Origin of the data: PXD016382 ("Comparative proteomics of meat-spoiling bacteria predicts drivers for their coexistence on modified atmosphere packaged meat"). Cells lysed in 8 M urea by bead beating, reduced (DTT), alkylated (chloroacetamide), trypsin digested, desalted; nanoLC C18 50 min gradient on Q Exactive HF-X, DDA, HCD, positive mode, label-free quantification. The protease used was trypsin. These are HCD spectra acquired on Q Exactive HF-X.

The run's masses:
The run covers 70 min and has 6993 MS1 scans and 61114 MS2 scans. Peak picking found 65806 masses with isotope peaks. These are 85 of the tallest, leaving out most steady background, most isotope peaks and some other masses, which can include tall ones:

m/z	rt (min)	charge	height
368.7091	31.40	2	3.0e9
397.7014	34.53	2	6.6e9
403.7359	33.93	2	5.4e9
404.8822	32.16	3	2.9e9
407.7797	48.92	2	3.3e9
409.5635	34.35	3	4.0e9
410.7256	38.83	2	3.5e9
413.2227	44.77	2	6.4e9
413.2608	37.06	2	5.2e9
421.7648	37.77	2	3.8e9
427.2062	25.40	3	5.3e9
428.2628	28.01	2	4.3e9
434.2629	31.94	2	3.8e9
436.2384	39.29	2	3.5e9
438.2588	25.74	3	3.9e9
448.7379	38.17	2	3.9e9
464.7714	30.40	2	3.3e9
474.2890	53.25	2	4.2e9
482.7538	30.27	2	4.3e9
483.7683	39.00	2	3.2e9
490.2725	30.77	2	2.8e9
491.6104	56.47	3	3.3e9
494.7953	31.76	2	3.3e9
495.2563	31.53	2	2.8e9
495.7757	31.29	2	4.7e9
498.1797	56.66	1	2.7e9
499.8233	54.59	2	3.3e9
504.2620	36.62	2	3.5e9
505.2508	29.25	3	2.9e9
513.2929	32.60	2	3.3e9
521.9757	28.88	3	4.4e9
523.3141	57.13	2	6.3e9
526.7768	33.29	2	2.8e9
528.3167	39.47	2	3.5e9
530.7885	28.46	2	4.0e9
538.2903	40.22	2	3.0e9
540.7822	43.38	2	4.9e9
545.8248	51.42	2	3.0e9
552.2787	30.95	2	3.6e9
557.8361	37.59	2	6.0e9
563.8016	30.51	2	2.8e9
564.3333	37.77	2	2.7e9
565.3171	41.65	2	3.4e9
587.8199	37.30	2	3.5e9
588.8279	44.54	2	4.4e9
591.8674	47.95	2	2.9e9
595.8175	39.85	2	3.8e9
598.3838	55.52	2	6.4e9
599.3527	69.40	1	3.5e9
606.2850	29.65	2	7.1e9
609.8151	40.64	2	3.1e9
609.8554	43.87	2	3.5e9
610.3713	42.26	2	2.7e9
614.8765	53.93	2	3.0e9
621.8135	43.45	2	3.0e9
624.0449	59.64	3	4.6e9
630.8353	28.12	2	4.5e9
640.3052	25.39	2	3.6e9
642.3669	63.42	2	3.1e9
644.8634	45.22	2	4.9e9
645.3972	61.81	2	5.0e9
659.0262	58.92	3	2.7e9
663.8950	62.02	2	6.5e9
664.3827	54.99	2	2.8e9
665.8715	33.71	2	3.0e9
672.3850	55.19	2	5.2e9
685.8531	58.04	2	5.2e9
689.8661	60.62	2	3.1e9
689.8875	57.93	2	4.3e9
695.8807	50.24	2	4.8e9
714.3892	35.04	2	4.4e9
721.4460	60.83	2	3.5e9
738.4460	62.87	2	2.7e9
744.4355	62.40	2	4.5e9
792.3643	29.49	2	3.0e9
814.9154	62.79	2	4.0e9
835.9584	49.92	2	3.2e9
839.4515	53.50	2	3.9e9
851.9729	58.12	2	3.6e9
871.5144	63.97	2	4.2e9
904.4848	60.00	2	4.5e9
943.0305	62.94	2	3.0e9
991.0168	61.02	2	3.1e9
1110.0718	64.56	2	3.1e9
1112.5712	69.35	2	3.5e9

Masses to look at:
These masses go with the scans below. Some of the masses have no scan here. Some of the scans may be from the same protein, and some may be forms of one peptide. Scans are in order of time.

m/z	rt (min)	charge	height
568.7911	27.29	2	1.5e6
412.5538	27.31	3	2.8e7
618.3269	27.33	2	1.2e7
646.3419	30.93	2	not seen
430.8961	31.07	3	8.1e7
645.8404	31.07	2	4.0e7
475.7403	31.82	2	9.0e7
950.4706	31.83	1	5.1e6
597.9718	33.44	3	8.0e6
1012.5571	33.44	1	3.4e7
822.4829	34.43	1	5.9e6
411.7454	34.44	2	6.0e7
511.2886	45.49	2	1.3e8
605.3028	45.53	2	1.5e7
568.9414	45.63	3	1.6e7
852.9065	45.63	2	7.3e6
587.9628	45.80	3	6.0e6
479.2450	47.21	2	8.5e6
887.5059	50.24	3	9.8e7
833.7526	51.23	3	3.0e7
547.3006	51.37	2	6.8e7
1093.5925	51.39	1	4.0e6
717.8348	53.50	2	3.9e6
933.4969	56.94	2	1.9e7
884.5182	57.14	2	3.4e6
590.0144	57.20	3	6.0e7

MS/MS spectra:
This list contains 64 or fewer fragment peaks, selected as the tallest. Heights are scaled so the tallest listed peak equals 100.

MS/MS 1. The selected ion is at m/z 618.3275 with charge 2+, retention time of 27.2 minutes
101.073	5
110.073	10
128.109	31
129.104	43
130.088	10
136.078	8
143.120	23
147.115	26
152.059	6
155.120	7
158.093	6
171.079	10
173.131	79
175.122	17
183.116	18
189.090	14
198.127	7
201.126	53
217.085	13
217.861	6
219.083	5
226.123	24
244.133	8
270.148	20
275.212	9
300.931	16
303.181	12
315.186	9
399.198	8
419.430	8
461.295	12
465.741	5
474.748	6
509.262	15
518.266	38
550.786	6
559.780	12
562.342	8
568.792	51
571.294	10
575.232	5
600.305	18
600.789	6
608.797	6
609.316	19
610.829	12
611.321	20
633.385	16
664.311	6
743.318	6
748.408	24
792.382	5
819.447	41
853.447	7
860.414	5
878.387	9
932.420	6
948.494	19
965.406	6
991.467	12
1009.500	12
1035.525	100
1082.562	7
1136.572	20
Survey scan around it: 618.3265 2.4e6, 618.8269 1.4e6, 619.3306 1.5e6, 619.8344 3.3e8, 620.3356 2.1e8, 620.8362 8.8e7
Annotation: y1+ +K 147.115, y2+ +K 275.212, y3+ +W 461.295, y4+ +T 562.342, y5+ +A 633.385, y6+ +D 748.408, y7+ +A 819.447, y8+ +E 948.494, y8++ 474.748, y9+ +S 1035.525, y9++ 518.266, y10+ +T 1136.572, y10++ 568.792, b2+ +VT 201.126, y1-H2O+ 129.104, y1-NH3+ 130.088, y8-H2O++ 465.741, y9-H2O++ 509.262, y10-H2O++ 559.780, b2-H2O+ 183.116, b3-H2O+ 270.148, a2+ 173.131, p-H2O++ 609.316, internal TS-H2O 171.079, internal TS 189.090, internal SE 217.085, internal WK 315.186
Suggested sequence: VTSEADATWKK
Est. probability: 0.99
Runners-up: none in contention
Protein: Metal-dependent carboxypeptidase (CKN69_10345, A0A7Z8G4R0)

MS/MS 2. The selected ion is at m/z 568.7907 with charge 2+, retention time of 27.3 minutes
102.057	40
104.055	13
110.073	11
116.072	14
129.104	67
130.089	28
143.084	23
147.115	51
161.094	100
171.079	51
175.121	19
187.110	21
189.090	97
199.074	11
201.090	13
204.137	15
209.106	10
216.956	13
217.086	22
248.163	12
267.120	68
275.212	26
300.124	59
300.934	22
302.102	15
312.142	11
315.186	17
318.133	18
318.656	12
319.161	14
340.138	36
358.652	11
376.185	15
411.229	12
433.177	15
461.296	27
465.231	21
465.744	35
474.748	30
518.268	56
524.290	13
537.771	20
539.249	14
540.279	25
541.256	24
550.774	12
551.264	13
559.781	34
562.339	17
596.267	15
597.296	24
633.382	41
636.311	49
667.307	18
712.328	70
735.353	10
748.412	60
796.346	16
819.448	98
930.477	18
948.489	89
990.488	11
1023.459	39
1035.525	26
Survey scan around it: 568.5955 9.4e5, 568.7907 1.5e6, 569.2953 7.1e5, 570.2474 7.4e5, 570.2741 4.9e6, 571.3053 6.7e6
Compared with scan 1, the neutral mass is about 99.07 Da lighter. Shared peaks include that scan's y4+, y5+, y6+, y7+, y8+, y8++, y9+ and y9++.
Annotation: y1+ +K 147.115, y2+ +K 275.212, y3+ +W 461.296, y4+ +T 562.339, y5+ +A 633.382, y6+ +D 748.412, y7+ +A 819.448, y8+ +E 948.489, y8++ 474.748, y9+ +S 1035.525, y9++ 518.268, b2+ +TS 189.090, b3+ +E 318.133, y1-H2O+ 129.104, y1-NH3+ 130.089, y8-H2O+ 930.477, y8-H2O++ 465.744, b2-H2O+ 171.079, b3-H2O+ 300.124, a2+ 161.094, p-H2O++ 559.781, internal SE-H2O 199.074, internal EA 201.090, internal SE 217.086, internal WK 315.186, immonium E 102.057
Suggested sequence: TSEADATWKK
Est. probability: 0.99
Runners-up: none in contention
Protein: Metal-dependent carboxypeptidase (CKN69_10345, A0A7Z8G4R0)

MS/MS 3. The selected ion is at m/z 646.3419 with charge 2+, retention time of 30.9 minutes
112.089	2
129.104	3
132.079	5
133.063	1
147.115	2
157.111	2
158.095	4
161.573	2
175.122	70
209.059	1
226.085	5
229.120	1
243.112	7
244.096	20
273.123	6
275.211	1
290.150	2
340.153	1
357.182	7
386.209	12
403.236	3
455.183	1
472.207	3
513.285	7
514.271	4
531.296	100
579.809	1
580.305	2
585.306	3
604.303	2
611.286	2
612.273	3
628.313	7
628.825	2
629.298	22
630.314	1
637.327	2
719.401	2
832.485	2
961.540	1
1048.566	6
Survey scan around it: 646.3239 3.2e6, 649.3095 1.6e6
Annotation: y1+ +K 147.115, y2+ +K 275.211, y6+ 719.401, y7+ +L 832.485, y8+ +E 961.540, y9+ +S 1048.566, b2+ +NQ 243.112, y1-H2O+ 129.104, y10-H2O++ 579.809, y10-NH3++ 580.305, b2-NH3+ 226.085, p-NH3++ 637.327
Suggested sequence: NQSELSDELKK isolated at M+1
Est. probability: 0.85
Runners-up: none in contention
Protein: Metal-dependent carboxypeptidase (CKN69_10345, A0A7Z8G4R0)

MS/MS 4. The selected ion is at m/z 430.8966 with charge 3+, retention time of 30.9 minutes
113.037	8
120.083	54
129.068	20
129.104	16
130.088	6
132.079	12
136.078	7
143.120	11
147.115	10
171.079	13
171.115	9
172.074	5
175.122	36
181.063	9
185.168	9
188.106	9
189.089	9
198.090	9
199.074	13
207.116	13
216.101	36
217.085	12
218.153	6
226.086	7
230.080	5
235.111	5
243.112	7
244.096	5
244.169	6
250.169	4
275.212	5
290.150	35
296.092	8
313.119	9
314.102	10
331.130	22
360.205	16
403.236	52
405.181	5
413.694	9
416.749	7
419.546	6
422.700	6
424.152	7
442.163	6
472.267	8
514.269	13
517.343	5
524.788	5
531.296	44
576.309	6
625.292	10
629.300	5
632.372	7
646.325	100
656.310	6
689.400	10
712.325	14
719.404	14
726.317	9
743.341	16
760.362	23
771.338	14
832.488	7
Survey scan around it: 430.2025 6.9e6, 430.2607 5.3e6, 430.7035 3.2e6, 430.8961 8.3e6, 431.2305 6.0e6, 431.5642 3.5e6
Annotation: y1+ +K 147.115, y2+ +K 275.212, y4+ +EL 517.343, y5+ +D 632.372, y6+ +S 719.404, y6++ 360.205, y7+ +L 832.488, y7++ 416.749, y9++ +SE 524.788, b2+ +NQ 243.112, y1-H2O+ 129.104, y1-NH3+ 130.088, y4-H2O++ 250.169, y8-H2O++ 472.267, b2-NH3+ 226.086, b3-NH3+ 313.119, b4-NH3+ 442.163
Suggested sequence: NQSELSDELKK
Est. probability: 0.90
Runners-up: none in contention
Protein: Metal-dependent carboxypeptidase (CKN69_10345, A0A7Z8G4R0)

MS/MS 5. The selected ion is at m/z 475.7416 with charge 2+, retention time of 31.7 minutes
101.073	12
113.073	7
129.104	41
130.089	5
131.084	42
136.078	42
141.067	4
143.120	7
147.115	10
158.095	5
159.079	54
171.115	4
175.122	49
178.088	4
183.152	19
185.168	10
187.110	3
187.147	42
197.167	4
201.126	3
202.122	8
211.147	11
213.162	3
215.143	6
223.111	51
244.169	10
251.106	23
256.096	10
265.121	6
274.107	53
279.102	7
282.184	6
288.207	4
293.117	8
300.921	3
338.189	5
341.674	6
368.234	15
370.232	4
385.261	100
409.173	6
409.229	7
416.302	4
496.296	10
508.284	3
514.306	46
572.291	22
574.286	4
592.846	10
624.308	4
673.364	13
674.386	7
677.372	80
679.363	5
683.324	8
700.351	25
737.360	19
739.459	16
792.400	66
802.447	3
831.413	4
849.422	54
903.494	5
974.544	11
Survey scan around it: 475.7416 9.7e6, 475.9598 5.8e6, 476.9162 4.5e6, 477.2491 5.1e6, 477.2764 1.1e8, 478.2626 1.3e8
Annotation: y1+ +R 175.122, y2+ +I 288.207, y3+ +P 385.261, y4+ +E 514.306, y5+ +Y 677.372, y6+ +D 792.400, y7+ +G 849.422, b2+ +TG 159.079, b3+ +D 274.107, y1-NH3+ 158.095, y3-NH3+ 368.234, y4-H2O+ 496.296, y7-H2O+ 831.413, b2-H2O+ 141.067, b3-H2O+ 256.096, a2+ 131.084, internal PI-CO 183.152, internal PI 211.147, internal DY-CO 251.106, internal YE-CO 265.121, internal DY 279.102, internal YE 293.117, immonium Y 136.078
Suggested sequence: TGDYEPIR
Est. probability: 0.99
Runners-up: none in contention
Protein: a variant or close relative of Metal-dependent carboxypeptidase (CKN69_10345, A0A7Z8G4R0)

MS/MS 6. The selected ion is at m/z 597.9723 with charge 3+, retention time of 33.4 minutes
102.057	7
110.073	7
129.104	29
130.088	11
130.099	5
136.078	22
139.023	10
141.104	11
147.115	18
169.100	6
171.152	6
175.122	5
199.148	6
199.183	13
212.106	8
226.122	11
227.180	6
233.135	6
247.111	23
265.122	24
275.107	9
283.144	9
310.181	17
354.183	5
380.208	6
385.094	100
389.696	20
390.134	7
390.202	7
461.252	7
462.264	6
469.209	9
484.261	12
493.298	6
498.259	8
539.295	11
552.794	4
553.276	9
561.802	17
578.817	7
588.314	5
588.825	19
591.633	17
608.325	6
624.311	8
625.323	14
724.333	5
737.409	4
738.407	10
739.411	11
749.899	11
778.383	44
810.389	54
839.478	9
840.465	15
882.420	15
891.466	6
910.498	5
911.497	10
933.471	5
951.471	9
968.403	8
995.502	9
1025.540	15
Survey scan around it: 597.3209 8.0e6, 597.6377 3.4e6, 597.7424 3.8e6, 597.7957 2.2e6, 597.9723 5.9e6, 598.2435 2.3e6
Annotation: y1+ +K 147.115, y2+ +Y 310.181, y6+ 778.383, y6++ 389.696, y7+ +I 891.466, y9++ +HK 578.817, y12++ +DLN 749.899, y1-H2O+ 129.104, y1-NH3+ 130.088, b2-H2O+ 275.107, b3-H2O+ 390.134, b7-H2O+ 882.420, b8-H2O+ 995.502, b8-H2O++ 498.259, a1+ 102.057, a2+ 265.122, p-H2O+++ 591.633, internal NHK 380.208, internal PQNE 469.209, internal LNHK 493.298, immonium H 110.073, immonium Y 136.078
Suggested sequence: EYDLNHKIPQNEYK isolated at M+1
Est. probability: 0.90
Runners-up: none in contention
Protein: Metal-dependent carboxypeptidase (CKN69_10345, A0A7Z8G4R0)

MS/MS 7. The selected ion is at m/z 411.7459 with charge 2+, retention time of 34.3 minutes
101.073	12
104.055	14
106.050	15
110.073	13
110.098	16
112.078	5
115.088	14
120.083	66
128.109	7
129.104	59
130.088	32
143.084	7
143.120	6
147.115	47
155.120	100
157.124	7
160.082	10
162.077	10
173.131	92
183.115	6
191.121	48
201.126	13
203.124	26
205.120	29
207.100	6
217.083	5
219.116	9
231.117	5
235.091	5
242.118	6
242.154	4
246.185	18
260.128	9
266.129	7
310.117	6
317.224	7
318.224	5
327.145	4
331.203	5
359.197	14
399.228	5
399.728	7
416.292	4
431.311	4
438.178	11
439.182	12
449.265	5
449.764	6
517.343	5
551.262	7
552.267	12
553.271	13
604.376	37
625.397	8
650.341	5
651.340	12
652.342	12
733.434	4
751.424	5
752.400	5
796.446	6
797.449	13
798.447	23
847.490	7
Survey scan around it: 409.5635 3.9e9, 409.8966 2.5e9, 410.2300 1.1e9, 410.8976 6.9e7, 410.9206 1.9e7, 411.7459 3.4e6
Annotation: y1+ +K 147.115, y2+ +V 246.185, y4+ +AV 416.292, y5+ +T 517.343, y6+ +S 604.376, b2+ +AF 219.116, y1-H2O+ 129.104, y1-NH3+ 130.088, y7-H2O+ 733.434, a2+ 191.121, internal STA-H2O 242.118, internal STA 260.128, internal STAV 359.197, immonium F 120.083
Suggested sequence: AFSTAVVK
Est. probability: 0.99
Runners-up: none in contention
Protein: Metal-dependent carboxypeptidase (CKN69_10345, A0A7Z8G4R0)

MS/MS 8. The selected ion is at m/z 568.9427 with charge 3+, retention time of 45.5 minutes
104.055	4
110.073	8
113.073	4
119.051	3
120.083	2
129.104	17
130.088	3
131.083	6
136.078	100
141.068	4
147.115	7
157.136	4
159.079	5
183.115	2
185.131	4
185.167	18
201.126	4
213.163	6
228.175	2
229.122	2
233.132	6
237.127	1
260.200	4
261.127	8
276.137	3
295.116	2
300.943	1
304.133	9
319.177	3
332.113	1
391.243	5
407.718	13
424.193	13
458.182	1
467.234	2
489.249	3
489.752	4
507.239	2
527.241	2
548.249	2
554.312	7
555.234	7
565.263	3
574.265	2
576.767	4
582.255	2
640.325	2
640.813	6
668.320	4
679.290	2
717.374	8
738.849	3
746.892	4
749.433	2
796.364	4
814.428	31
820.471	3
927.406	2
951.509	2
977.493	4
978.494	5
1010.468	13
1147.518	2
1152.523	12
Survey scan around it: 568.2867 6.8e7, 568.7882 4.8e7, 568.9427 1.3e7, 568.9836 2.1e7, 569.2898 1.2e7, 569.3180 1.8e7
Annotation: y4+ 507.239, y8+ 1010.468, y9+ +H 1147.518, y9++ 574.265, y12++ +DTI 738.849, y13++ +D 796.364, b2+ +LD 229.122, y9-H2O++ 565.263, a2+ 201.126, immonium M 104.055, immonium H 110.073, immonium F 120.083
Suggested sequence: LDDTIHPFMQSMNR
Est. probability: 0.90
Runners-up: none in contention
Protein: Metal-dependent carboxypeptidase (CKN69_10345, A0A7Z8G4R0)

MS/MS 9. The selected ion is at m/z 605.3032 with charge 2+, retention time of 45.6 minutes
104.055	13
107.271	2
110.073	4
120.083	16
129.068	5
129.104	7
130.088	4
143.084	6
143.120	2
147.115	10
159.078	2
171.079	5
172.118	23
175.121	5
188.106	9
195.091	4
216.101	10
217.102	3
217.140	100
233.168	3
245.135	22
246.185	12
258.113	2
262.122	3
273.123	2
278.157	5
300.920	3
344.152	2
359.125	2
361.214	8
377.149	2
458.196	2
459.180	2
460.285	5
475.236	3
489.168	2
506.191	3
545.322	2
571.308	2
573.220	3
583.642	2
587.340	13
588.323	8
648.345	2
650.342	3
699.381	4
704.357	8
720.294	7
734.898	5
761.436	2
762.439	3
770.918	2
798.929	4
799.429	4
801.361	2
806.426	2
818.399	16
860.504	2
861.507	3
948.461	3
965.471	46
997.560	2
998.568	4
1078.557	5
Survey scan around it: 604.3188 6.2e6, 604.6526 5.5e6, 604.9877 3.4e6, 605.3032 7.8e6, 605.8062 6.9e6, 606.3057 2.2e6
Annotation: y1+ +K 147.115, y2+ +V 246.185, y3+ +D 361.214, y4+ +V 460.285, y6+ +DE 704.357, y7+ +N 818.399, y8+ +F 965.471, y9+ +I 1078.557, b2+ +MI 245.135, y1-H2O+ 129.104, y1-NH3+ 130.088, a2+ 217.140, internal FN 262.122, internal DEV 344.152, internal NDE 359.125, internal FND 377.149, internal NDEV 458.196, internal DEVD 459.180, immonium M 104.055, immonium F 120.083
Suggested sequence: MIFNDEVDVK
Est. probability: 0.99
Runners-up: none in contention
Protein: Metal-dependent carboxypeptidase (CKN69_10345, A0A7Z8G4R0)
Likely interfering peptide: NTGAAGENVHVILQEMK [z=3] - b2+ 216.101, b3+ 273.123, y2+ 278.157, y5+ 648.345, y6+ 761.436, y7+ 860.504, y8+ 997.560

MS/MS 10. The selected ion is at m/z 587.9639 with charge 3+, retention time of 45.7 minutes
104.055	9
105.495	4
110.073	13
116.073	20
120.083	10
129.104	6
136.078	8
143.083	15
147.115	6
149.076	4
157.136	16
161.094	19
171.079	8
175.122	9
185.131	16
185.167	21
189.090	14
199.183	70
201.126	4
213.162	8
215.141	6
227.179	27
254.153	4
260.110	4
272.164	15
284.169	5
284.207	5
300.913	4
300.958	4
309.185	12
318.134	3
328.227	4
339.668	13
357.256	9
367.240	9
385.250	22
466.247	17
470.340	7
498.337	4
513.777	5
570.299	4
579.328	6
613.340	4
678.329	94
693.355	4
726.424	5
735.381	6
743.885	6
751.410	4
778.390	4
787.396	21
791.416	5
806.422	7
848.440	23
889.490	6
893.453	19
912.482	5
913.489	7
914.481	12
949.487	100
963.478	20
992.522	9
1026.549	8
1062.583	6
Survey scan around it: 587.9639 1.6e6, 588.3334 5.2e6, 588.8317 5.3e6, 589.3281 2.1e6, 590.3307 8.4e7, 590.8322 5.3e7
Annotation: y1+ +K 147.115, y5+ 613.340, y6+ +L 726.424, y7+ +Y 889.490, y8+ +H 1026.549, y8++ 513.777, y11++ +EMV 693.355, y12++ +T 743.885, y13++ +S 787.396, b2+ +ST 189.090, y1-H2O+ 129.104, y13-H2O++ 778.390, b2-H2O+ 171.079, a2+ 161.094, immonium M 104.055, immonium H 110.073, immonium Y 136.078
Suggested sequence: STSTEMVHYLSELHK
Est. probability: 0.99
Runners-up: none in contention
Protein: Metal-dependent carboxypeptidase (CKN69_10345, A0A7Z8G4R0)
Likely interfering peptide: ALVSATEMLNK [z=2] - b2+ 185.131, y6+ 735.381, y7+ 806.422, y8+ 893.453, y9+ 992.522

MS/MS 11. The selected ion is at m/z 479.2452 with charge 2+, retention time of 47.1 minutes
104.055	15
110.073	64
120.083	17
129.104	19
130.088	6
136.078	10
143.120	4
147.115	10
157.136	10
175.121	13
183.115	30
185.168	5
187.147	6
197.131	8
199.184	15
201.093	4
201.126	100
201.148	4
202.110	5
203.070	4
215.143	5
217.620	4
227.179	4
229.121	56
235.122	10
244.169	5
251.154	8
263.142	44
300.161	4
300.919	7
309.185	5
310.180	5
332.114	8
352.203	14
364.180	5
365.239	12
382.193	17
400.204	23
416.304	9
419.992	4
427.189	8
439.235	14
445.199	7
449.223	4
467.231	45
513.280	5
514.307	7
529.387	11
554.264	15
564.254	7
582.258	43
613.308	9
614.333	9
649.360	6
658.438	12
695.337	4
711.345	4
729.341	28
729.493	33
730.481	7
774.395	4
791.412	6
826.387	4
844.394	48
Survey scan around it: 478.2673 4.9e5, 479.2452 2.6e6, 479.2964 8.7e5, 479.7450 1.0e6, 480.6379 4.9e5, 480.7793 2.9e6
Annotation: y2+ +PF 263.142, y3+ +H 400.204, y5+ +TI 614.333, y7+ +DD 844.394, b2+ +LD 229.121, b4+ +DT 445.199, y3-H2O+ 382.193, y7-H2O+ 826.387, b4-H2O+ 427.189, b7-H2O+ 774.395, a2+ 201.126, internal TI-CO 187.147, internal TI-H2O 197.131, internal TI 215.143, internal HP 235.122, internal IH 251.154, internal DDT 332.114, internal TIH 352.203, internal DTIH 467.231, immonium H 110.073, immonium F 120.083
Suggested sequence: LDDTIHPF
Est. probability: 0.98
Runners-up: none in contention
Protein: Metal-dependent carboxypeptidase (CKN69_10345, A0A7Z8G4R0)

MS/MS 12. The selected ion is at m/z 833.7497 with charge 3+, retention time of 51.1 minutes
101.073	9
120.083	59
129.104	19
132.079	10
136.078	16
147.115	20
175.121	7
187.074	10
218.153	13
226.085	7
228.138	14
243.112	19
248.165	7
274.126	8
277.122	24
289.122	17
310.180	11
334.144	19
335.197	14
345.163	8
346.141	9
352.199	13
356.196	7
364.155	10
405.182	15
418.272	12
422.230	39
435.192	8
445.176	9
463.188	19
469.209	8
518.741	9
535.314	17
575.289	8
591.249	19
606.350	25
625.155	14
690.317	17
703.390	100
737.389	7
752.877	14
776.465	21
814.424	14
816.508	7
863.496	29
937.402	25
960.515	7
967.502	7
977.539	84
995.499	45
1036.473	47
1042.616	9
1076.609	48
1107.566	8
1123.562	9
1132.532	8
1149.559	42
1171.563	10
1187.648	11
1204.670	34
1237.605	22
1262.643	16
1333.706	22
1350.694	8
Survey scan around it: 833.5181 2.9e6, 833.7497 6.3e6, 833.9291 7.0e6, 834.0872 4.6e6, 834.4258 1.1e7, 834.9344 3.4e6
Annotation: y1+ +K 147.115, y2+ +A 218.153, y4+ +TV 418.272, y7+ +PGM 703.390, y7++ 352.199, y9+ +YE 995.499, y10+ +Q 1123.562, y11+ +N 1237.605, y12+ +L 1350.694, b8+ 937.402, b8++ 469.209, b9+ +V 1036.473, b9++ 518.741, b10+ +L 1149.559, b11+ +L 1262.643, b13++ +NQ 752.877, y1-H2O+ 129.104, y8-H2O+ 814.424, b10-NH3+ 1132.532, internal LNQ 356.196, immonium Q 101.073, immonium Y 136.078
Suggested sequence: KDEATNYDVLLNQYEPGMTVAK
Est. probability: 0.90
Runners-up: none in contention
Protein: a variant or close relative of Metal-dependent carboxypeptidase (CKN69_10345, A0A7Z8G4R0)
Likely interfering peptide: FSEMGM[+15.9949]MVNEAIYK [z=2] - y2+ 310.180, b3+ 364.155, y6+ 737.389, y8+ 967.502, y10+ 1171.563

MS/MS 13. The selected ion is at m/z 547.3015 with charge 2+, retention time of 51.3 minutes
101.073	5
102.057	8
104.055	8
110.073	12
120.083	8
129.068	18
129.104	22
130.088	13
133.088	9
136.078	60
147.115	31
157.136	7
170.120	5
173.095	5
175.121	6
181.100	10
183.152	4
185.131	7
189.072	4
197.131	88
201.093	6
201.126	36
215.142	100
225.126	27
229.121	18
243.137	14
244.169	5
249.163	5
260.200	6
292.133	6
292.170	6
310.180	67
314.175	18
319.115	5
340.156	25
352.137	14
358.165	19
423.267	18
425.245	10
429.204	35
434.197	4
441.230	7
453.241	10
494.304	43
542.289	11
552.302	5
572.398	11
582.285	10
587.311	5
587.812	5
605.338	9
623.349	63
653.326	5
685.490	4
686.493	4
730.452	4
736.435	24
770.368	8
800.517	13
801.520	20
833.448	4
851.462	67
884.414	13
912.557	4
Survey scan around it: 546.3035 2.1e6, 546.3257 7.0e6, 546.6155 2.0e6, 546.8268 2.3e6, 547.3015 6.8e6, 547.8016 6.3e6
Annotation: y1+ +K 147.115, y2+ +Y 310.180, y3+ +I 423.267, y4+ +A 494.304, y5+ +E 623.349, y6+ +L 736.435, y7+ +D 851.462, b2+ +EI 243.137, b3+ +D 358.165, y1-H2O+ 129.104, y1-NH3+ 130.088, y2-H2O+ 292.170, y5-H2O+ 605.338, y7-H2O+ 833.448, b2-H2O+ 225.126, b3-H2O+ 340.156, b4-H2O+ 453.241, b5-H2O+ 582.285, b6-H2O+ 653.326, a1+ 102.057, a2+ 215.142, internal AI-CO 157.136, internal AI 185.131, internal ID-CO 201.126, internal ID 229.121, internal LEA 314.175, internal DLEA 429.204, immonium Y 136.078
Suggested sequence: EIDLEAIYK
Est. probability: 0.99
Runners-up: none in contention
Protein: Metal-dependent carboxypeptidase (CKN69_10345, A0A7Z8G4R0)

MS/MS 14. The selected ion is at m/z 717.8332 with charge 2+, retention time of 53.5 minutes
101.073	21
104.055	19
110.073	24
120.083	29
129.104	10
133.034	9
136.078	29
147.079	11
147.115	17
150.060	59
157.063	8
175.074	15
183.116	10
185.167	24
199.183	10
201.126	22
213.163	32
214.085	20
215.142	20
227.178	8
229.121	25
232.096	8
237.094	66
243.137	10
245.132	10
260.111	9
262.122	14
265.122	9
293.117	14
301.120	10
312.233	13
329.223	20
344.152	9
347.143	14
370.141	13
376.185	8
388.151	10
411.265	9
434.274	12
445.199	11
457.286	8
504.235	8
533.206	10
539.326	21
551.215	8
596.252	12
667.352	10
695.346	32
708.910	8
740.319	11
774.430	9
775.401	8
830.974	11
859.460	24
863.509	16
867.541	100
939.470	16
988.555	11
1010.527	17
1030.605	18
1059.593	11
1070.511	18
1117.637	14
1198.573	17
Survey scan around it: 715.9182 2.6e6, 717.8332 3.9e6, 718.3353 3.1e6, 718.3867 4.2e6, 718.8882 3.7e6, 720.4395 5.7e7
Against scan 11, this peptide measures about 477.18 Da heavier. The peaks in common include scan 11's b2+ and b4+. Shifted by that mass: scan 11's y2+ to 740.319 (y6+ here).
Annotation: y1+ +M 150.060, y2+ +S 237.094, y6+ 740.319, b2+ +LD 229.121, b3+ +D 344.152, b4+ +T 445.199, b6+ +IH 695.346, b8+ +PF 939.470, b9+ +M 1070.511, b10+ +Q 1198.573, y3-H2O+ 347.143, a2+ 201.126, a6+ 667.352, internal PFMQ 504.235, immonium Q 101.073, immonium M 104.055, immonium H 110.073, immonium F 120.083
Suggested sequence: LDDTIHPFMQSM
Est. probability: 0.99
Runners-up: none in contention
Protein: Metal-dependent carboxypeptidase (CKN69_10345, A0A7Z8G4R0)

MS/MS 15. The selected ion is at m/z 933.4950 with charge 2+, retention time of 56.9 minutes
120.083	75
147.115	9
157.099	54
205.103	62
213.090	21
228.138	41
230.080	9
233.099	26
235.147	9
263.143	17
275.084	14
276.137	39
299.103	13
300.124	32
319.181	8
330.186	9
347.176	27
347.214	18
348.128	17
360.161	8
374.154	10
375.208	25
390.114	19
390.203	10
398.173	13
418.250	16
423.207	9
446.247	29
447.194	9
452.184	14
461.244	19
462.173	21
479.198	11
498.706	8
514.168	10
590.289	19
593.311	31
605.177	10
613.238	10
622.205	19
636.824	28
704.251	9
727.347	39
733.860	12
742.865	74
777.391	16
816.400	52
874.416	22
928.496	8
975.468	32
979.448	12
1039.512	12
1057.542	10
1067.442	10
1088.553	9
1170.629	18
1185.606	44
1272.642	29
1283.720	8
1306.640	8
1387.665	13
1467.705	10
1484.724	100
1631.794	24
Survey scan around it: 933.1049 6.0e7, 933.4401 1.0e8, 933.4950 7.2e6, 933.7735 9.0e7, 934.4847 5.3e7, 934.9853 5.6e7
Annotation: y9+ 928.496, y10+ +E 1057.542, y11+ +L 1170.629, y12+ +I 1283.720, y10-H2O+ 1039.512, b4-H2O+ 452.184
Suggested sequence: EPNELILEATGEALNPR
Est. probability: 0.90
Runners-up: none in contention
Protein: Metal-dependent carboxypeptidase (CKN69_10345, A0A7Z8G4R0)

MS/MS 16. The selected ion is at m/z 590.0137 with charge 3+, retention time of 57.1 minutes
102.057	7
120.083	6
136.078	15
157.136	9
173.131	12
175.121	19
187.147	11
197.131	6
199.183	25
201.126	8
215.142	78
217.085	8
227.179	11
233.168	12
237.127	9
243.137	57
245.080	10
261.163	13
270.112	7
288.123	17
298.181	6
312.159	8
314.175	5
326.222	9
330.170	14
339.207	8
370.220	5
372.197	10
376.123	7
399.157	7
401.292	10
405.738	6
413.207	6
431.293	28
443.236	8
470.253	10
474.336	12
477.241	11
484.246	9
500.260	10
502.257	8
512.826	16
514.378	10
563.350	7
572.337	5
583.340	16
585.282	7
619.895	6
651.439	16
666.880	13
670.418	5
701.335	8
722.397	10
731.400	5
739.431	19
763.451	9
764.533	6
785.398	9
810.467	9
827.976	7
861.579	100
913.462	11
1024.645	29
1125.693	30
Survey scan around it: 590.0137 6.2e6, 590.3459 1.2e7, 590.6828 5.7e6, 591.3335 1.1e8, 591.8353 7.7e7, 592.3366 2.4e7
Annotation: y1+ +R 175.121, y3+ +II 401.292, y4+ +I 514.378, y5+ +H 651.439, y5++ 326.222, y7+ +PI 861.579, y7++ 431.293, y8+ +Y 1024.645, y8++ 512.826, y9+ +T 1125.693, y9++ 563.350, y10++ +L 619.895, y11++ +T 670.418, y13++ +AD 763.451, y14++ +E 827.976, b2+ +IE 243.137, b3+ +A 314.175, a2+ 215.142, internal II-CO 199.183, internal DT 217.085, internal II 227.179, internal ADT-H2O 270.112, internal ADT 288.123, internal DTL-H2O 312.159, internal DTL 330.170, immonium E 102.057, immonium Y 136.078
Suggested sequence: IEADTLTYPIHIIIR
Est. probability: 0.98
Runners-up: none in contention
Protein: Metal-dependent carboxypeptidase (CKN69_10345, A0A7Z8G4R0)

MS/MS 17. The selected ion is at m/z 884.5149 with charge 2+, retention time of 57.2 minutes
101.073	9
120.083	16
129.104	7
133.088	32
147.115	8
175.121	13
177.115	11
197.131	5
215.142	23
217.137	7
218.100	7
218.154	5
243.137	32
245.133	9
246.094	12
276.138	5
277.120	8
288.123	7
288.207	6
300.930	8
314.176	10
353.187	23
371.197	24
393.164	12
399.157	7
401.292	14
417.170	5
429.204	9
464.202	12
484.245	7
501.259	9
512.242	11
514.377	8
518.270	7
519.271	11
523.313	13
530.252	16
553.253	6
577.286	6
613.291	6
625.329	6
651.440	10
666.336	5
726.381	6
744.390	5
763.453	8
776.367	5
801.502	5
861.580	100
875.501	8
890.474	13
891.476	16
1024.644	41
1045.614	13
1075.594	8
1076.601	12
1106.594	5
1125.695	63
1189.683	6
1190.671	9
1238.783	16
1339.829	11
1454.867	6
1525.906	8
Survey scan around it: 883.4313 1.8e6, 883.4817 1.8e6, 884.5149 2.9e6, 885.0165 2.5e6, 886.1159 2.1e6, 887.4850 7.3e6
Same neutral mass as scan 16, in a different charge state and at about the same time. The peaks in common include scan 16's y1+, y3+, y4+, y5+, y7+, y8+, y9+ and y13++.
Annotation: y1+ +R 175.121, y2+ +I 288.207, y3+ +I 401.292, y4+ +I 514.377, y5+ +H 651.440, y7+ +PI 861.580, y8+ +Y 1024.644, y9+ +T 1125.695, y10+ +L 1238.783, y11+ +T 1339.829, y12+ +D 1454.867, y13+ +A 1525.906, y13++ 763.453, b2+ +IE 243.137, b3+ +A 314.176, b4+ +D 429.204, b5+ +T 530.252, b7+ +LT 744.390, b5-H2O+ 512.242, b6-H2O+ 625.329, b7-H2O+ 726.381, a2+ 215.142, internal ADT 288.123, internal EADT 417.170
Suggested sequence: IEADTLTYPIHIIIR
Est. probability: 0.98
Runners-up: none in contention
Protein: Metal-dependent carboxypeptidase (CKN69_10345, A0A7Z8G4R0)

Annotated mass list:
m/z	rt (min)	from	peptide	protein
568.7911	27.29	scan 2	TSEADATWKK	Metal-dependent carboxypeptidase (A0A7Z8G4R0)
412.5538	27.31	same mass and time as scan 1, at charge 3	VTSEADATWKK	Metal-dependent carboxypeptidase (A0A7Z8G4R0)
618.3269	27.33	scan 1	VTSEADATWKK	Metal-dependent carboxypeptidase (A0A7Z8G4R0)
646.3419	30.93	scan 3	NQSELSDELKK isolated at M+1	Metal-dependent carboxypeptidase (A0A7Z8G4R0)
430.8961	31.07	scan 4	NQSELSDELKK	Metal-dependent carboxypeptidase (A0A7Z8G4R0)
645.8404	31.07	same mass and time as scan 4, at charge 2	NQSELSDELKK	Metal-dependent carboxypeptidase (A0A7Z8G4R0)
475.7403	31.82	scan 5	TGDYEPIR	a variant or close relative of Metal-dependent carboxypeptidase (A0A7Z8G4R0)
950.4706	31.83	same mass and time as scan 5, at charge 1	TGDYEPIR	a variant or close relative of Metal-dependent carboxypeptidase (A0A7Z8G4R0)
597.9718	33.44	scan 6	EYDLNHKIPQNEYK isolated at M+1	Metal-dependent carboxypeptidase (A0A7Z8G4R0)
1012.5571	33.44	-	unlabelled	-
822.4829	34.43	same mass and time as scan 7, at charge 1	AFSTAVVK	Metal-dependent carboxypeptidase (A0A7Z8G4R0)
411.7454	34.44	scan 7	AFSTAVVK	Metal-dependent carboxypeptidase (A0A7Z8G4R0)
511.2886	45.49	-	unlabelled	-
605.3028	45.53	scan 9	MIFNDEVDVK	Metal-dependent carboxypeptidase (A0A7Z8G4R0)
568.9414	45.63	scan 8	LDDTIHPFMQSMNR	Metal-dependent carboxypeptidase (A0A7Z8G4R0)
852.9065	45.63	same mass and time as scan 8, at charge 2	LDDTIHPFMQSMNR	Metal-dependent carboxypeptidase (A0A7Z8G4R0)
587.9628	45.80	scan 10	STSTEMVHYLSELHK	Metal-dependent carboxypeptidase (A0A7Z8G4R0)
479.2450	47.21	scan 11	LDDTIHPF	Metal-dependent carboxypeptidase (A0A7Z8G4R0)
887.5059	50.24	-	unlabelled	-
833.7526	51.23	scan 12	KDEATNYDVLLNQYEPGMTVAK	a variant or close relative of Metal-dependent carboxypeptidase (A0A7Z8G4R0)
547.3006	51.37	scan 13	EIDLEAIYK	Metal-dependent carboxypeptidase (A0A7Z8G4R0)
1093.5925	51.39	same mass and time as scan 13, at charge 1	EIDLEAIYK	Metal-dependent carboxypeptidase (A0A7Z8G4R0)
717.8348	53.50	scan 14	LDDTIHPFMQSM	Metal-dependent carboxypeptidase (A0A7Z8G4R0)
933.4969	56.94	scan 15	EPNELILEATGEALNPR	Metal-dependent carboxypeptidase (A0A7Z8G4R0)
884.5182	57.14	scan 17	IEADTLTYPIHIIIR	Metal-dependent carboxypeptidase (A0A7Z8G4R0)
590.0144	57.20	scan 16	IEADTLTYPIHIIIR	Metal-dependent carboxypeptidase (A0A7Z8G4R0)

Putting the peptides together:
- Scans 1, 2, 3, 4, 5, 6, 7, 8, 9, 10, 11, 12, 13, 14, 15, 16 and 17: 15 peptides of Metal-dependent carboxypeptidase (CKN69_10345, A0A7Z8G4R0) or of its close relatives.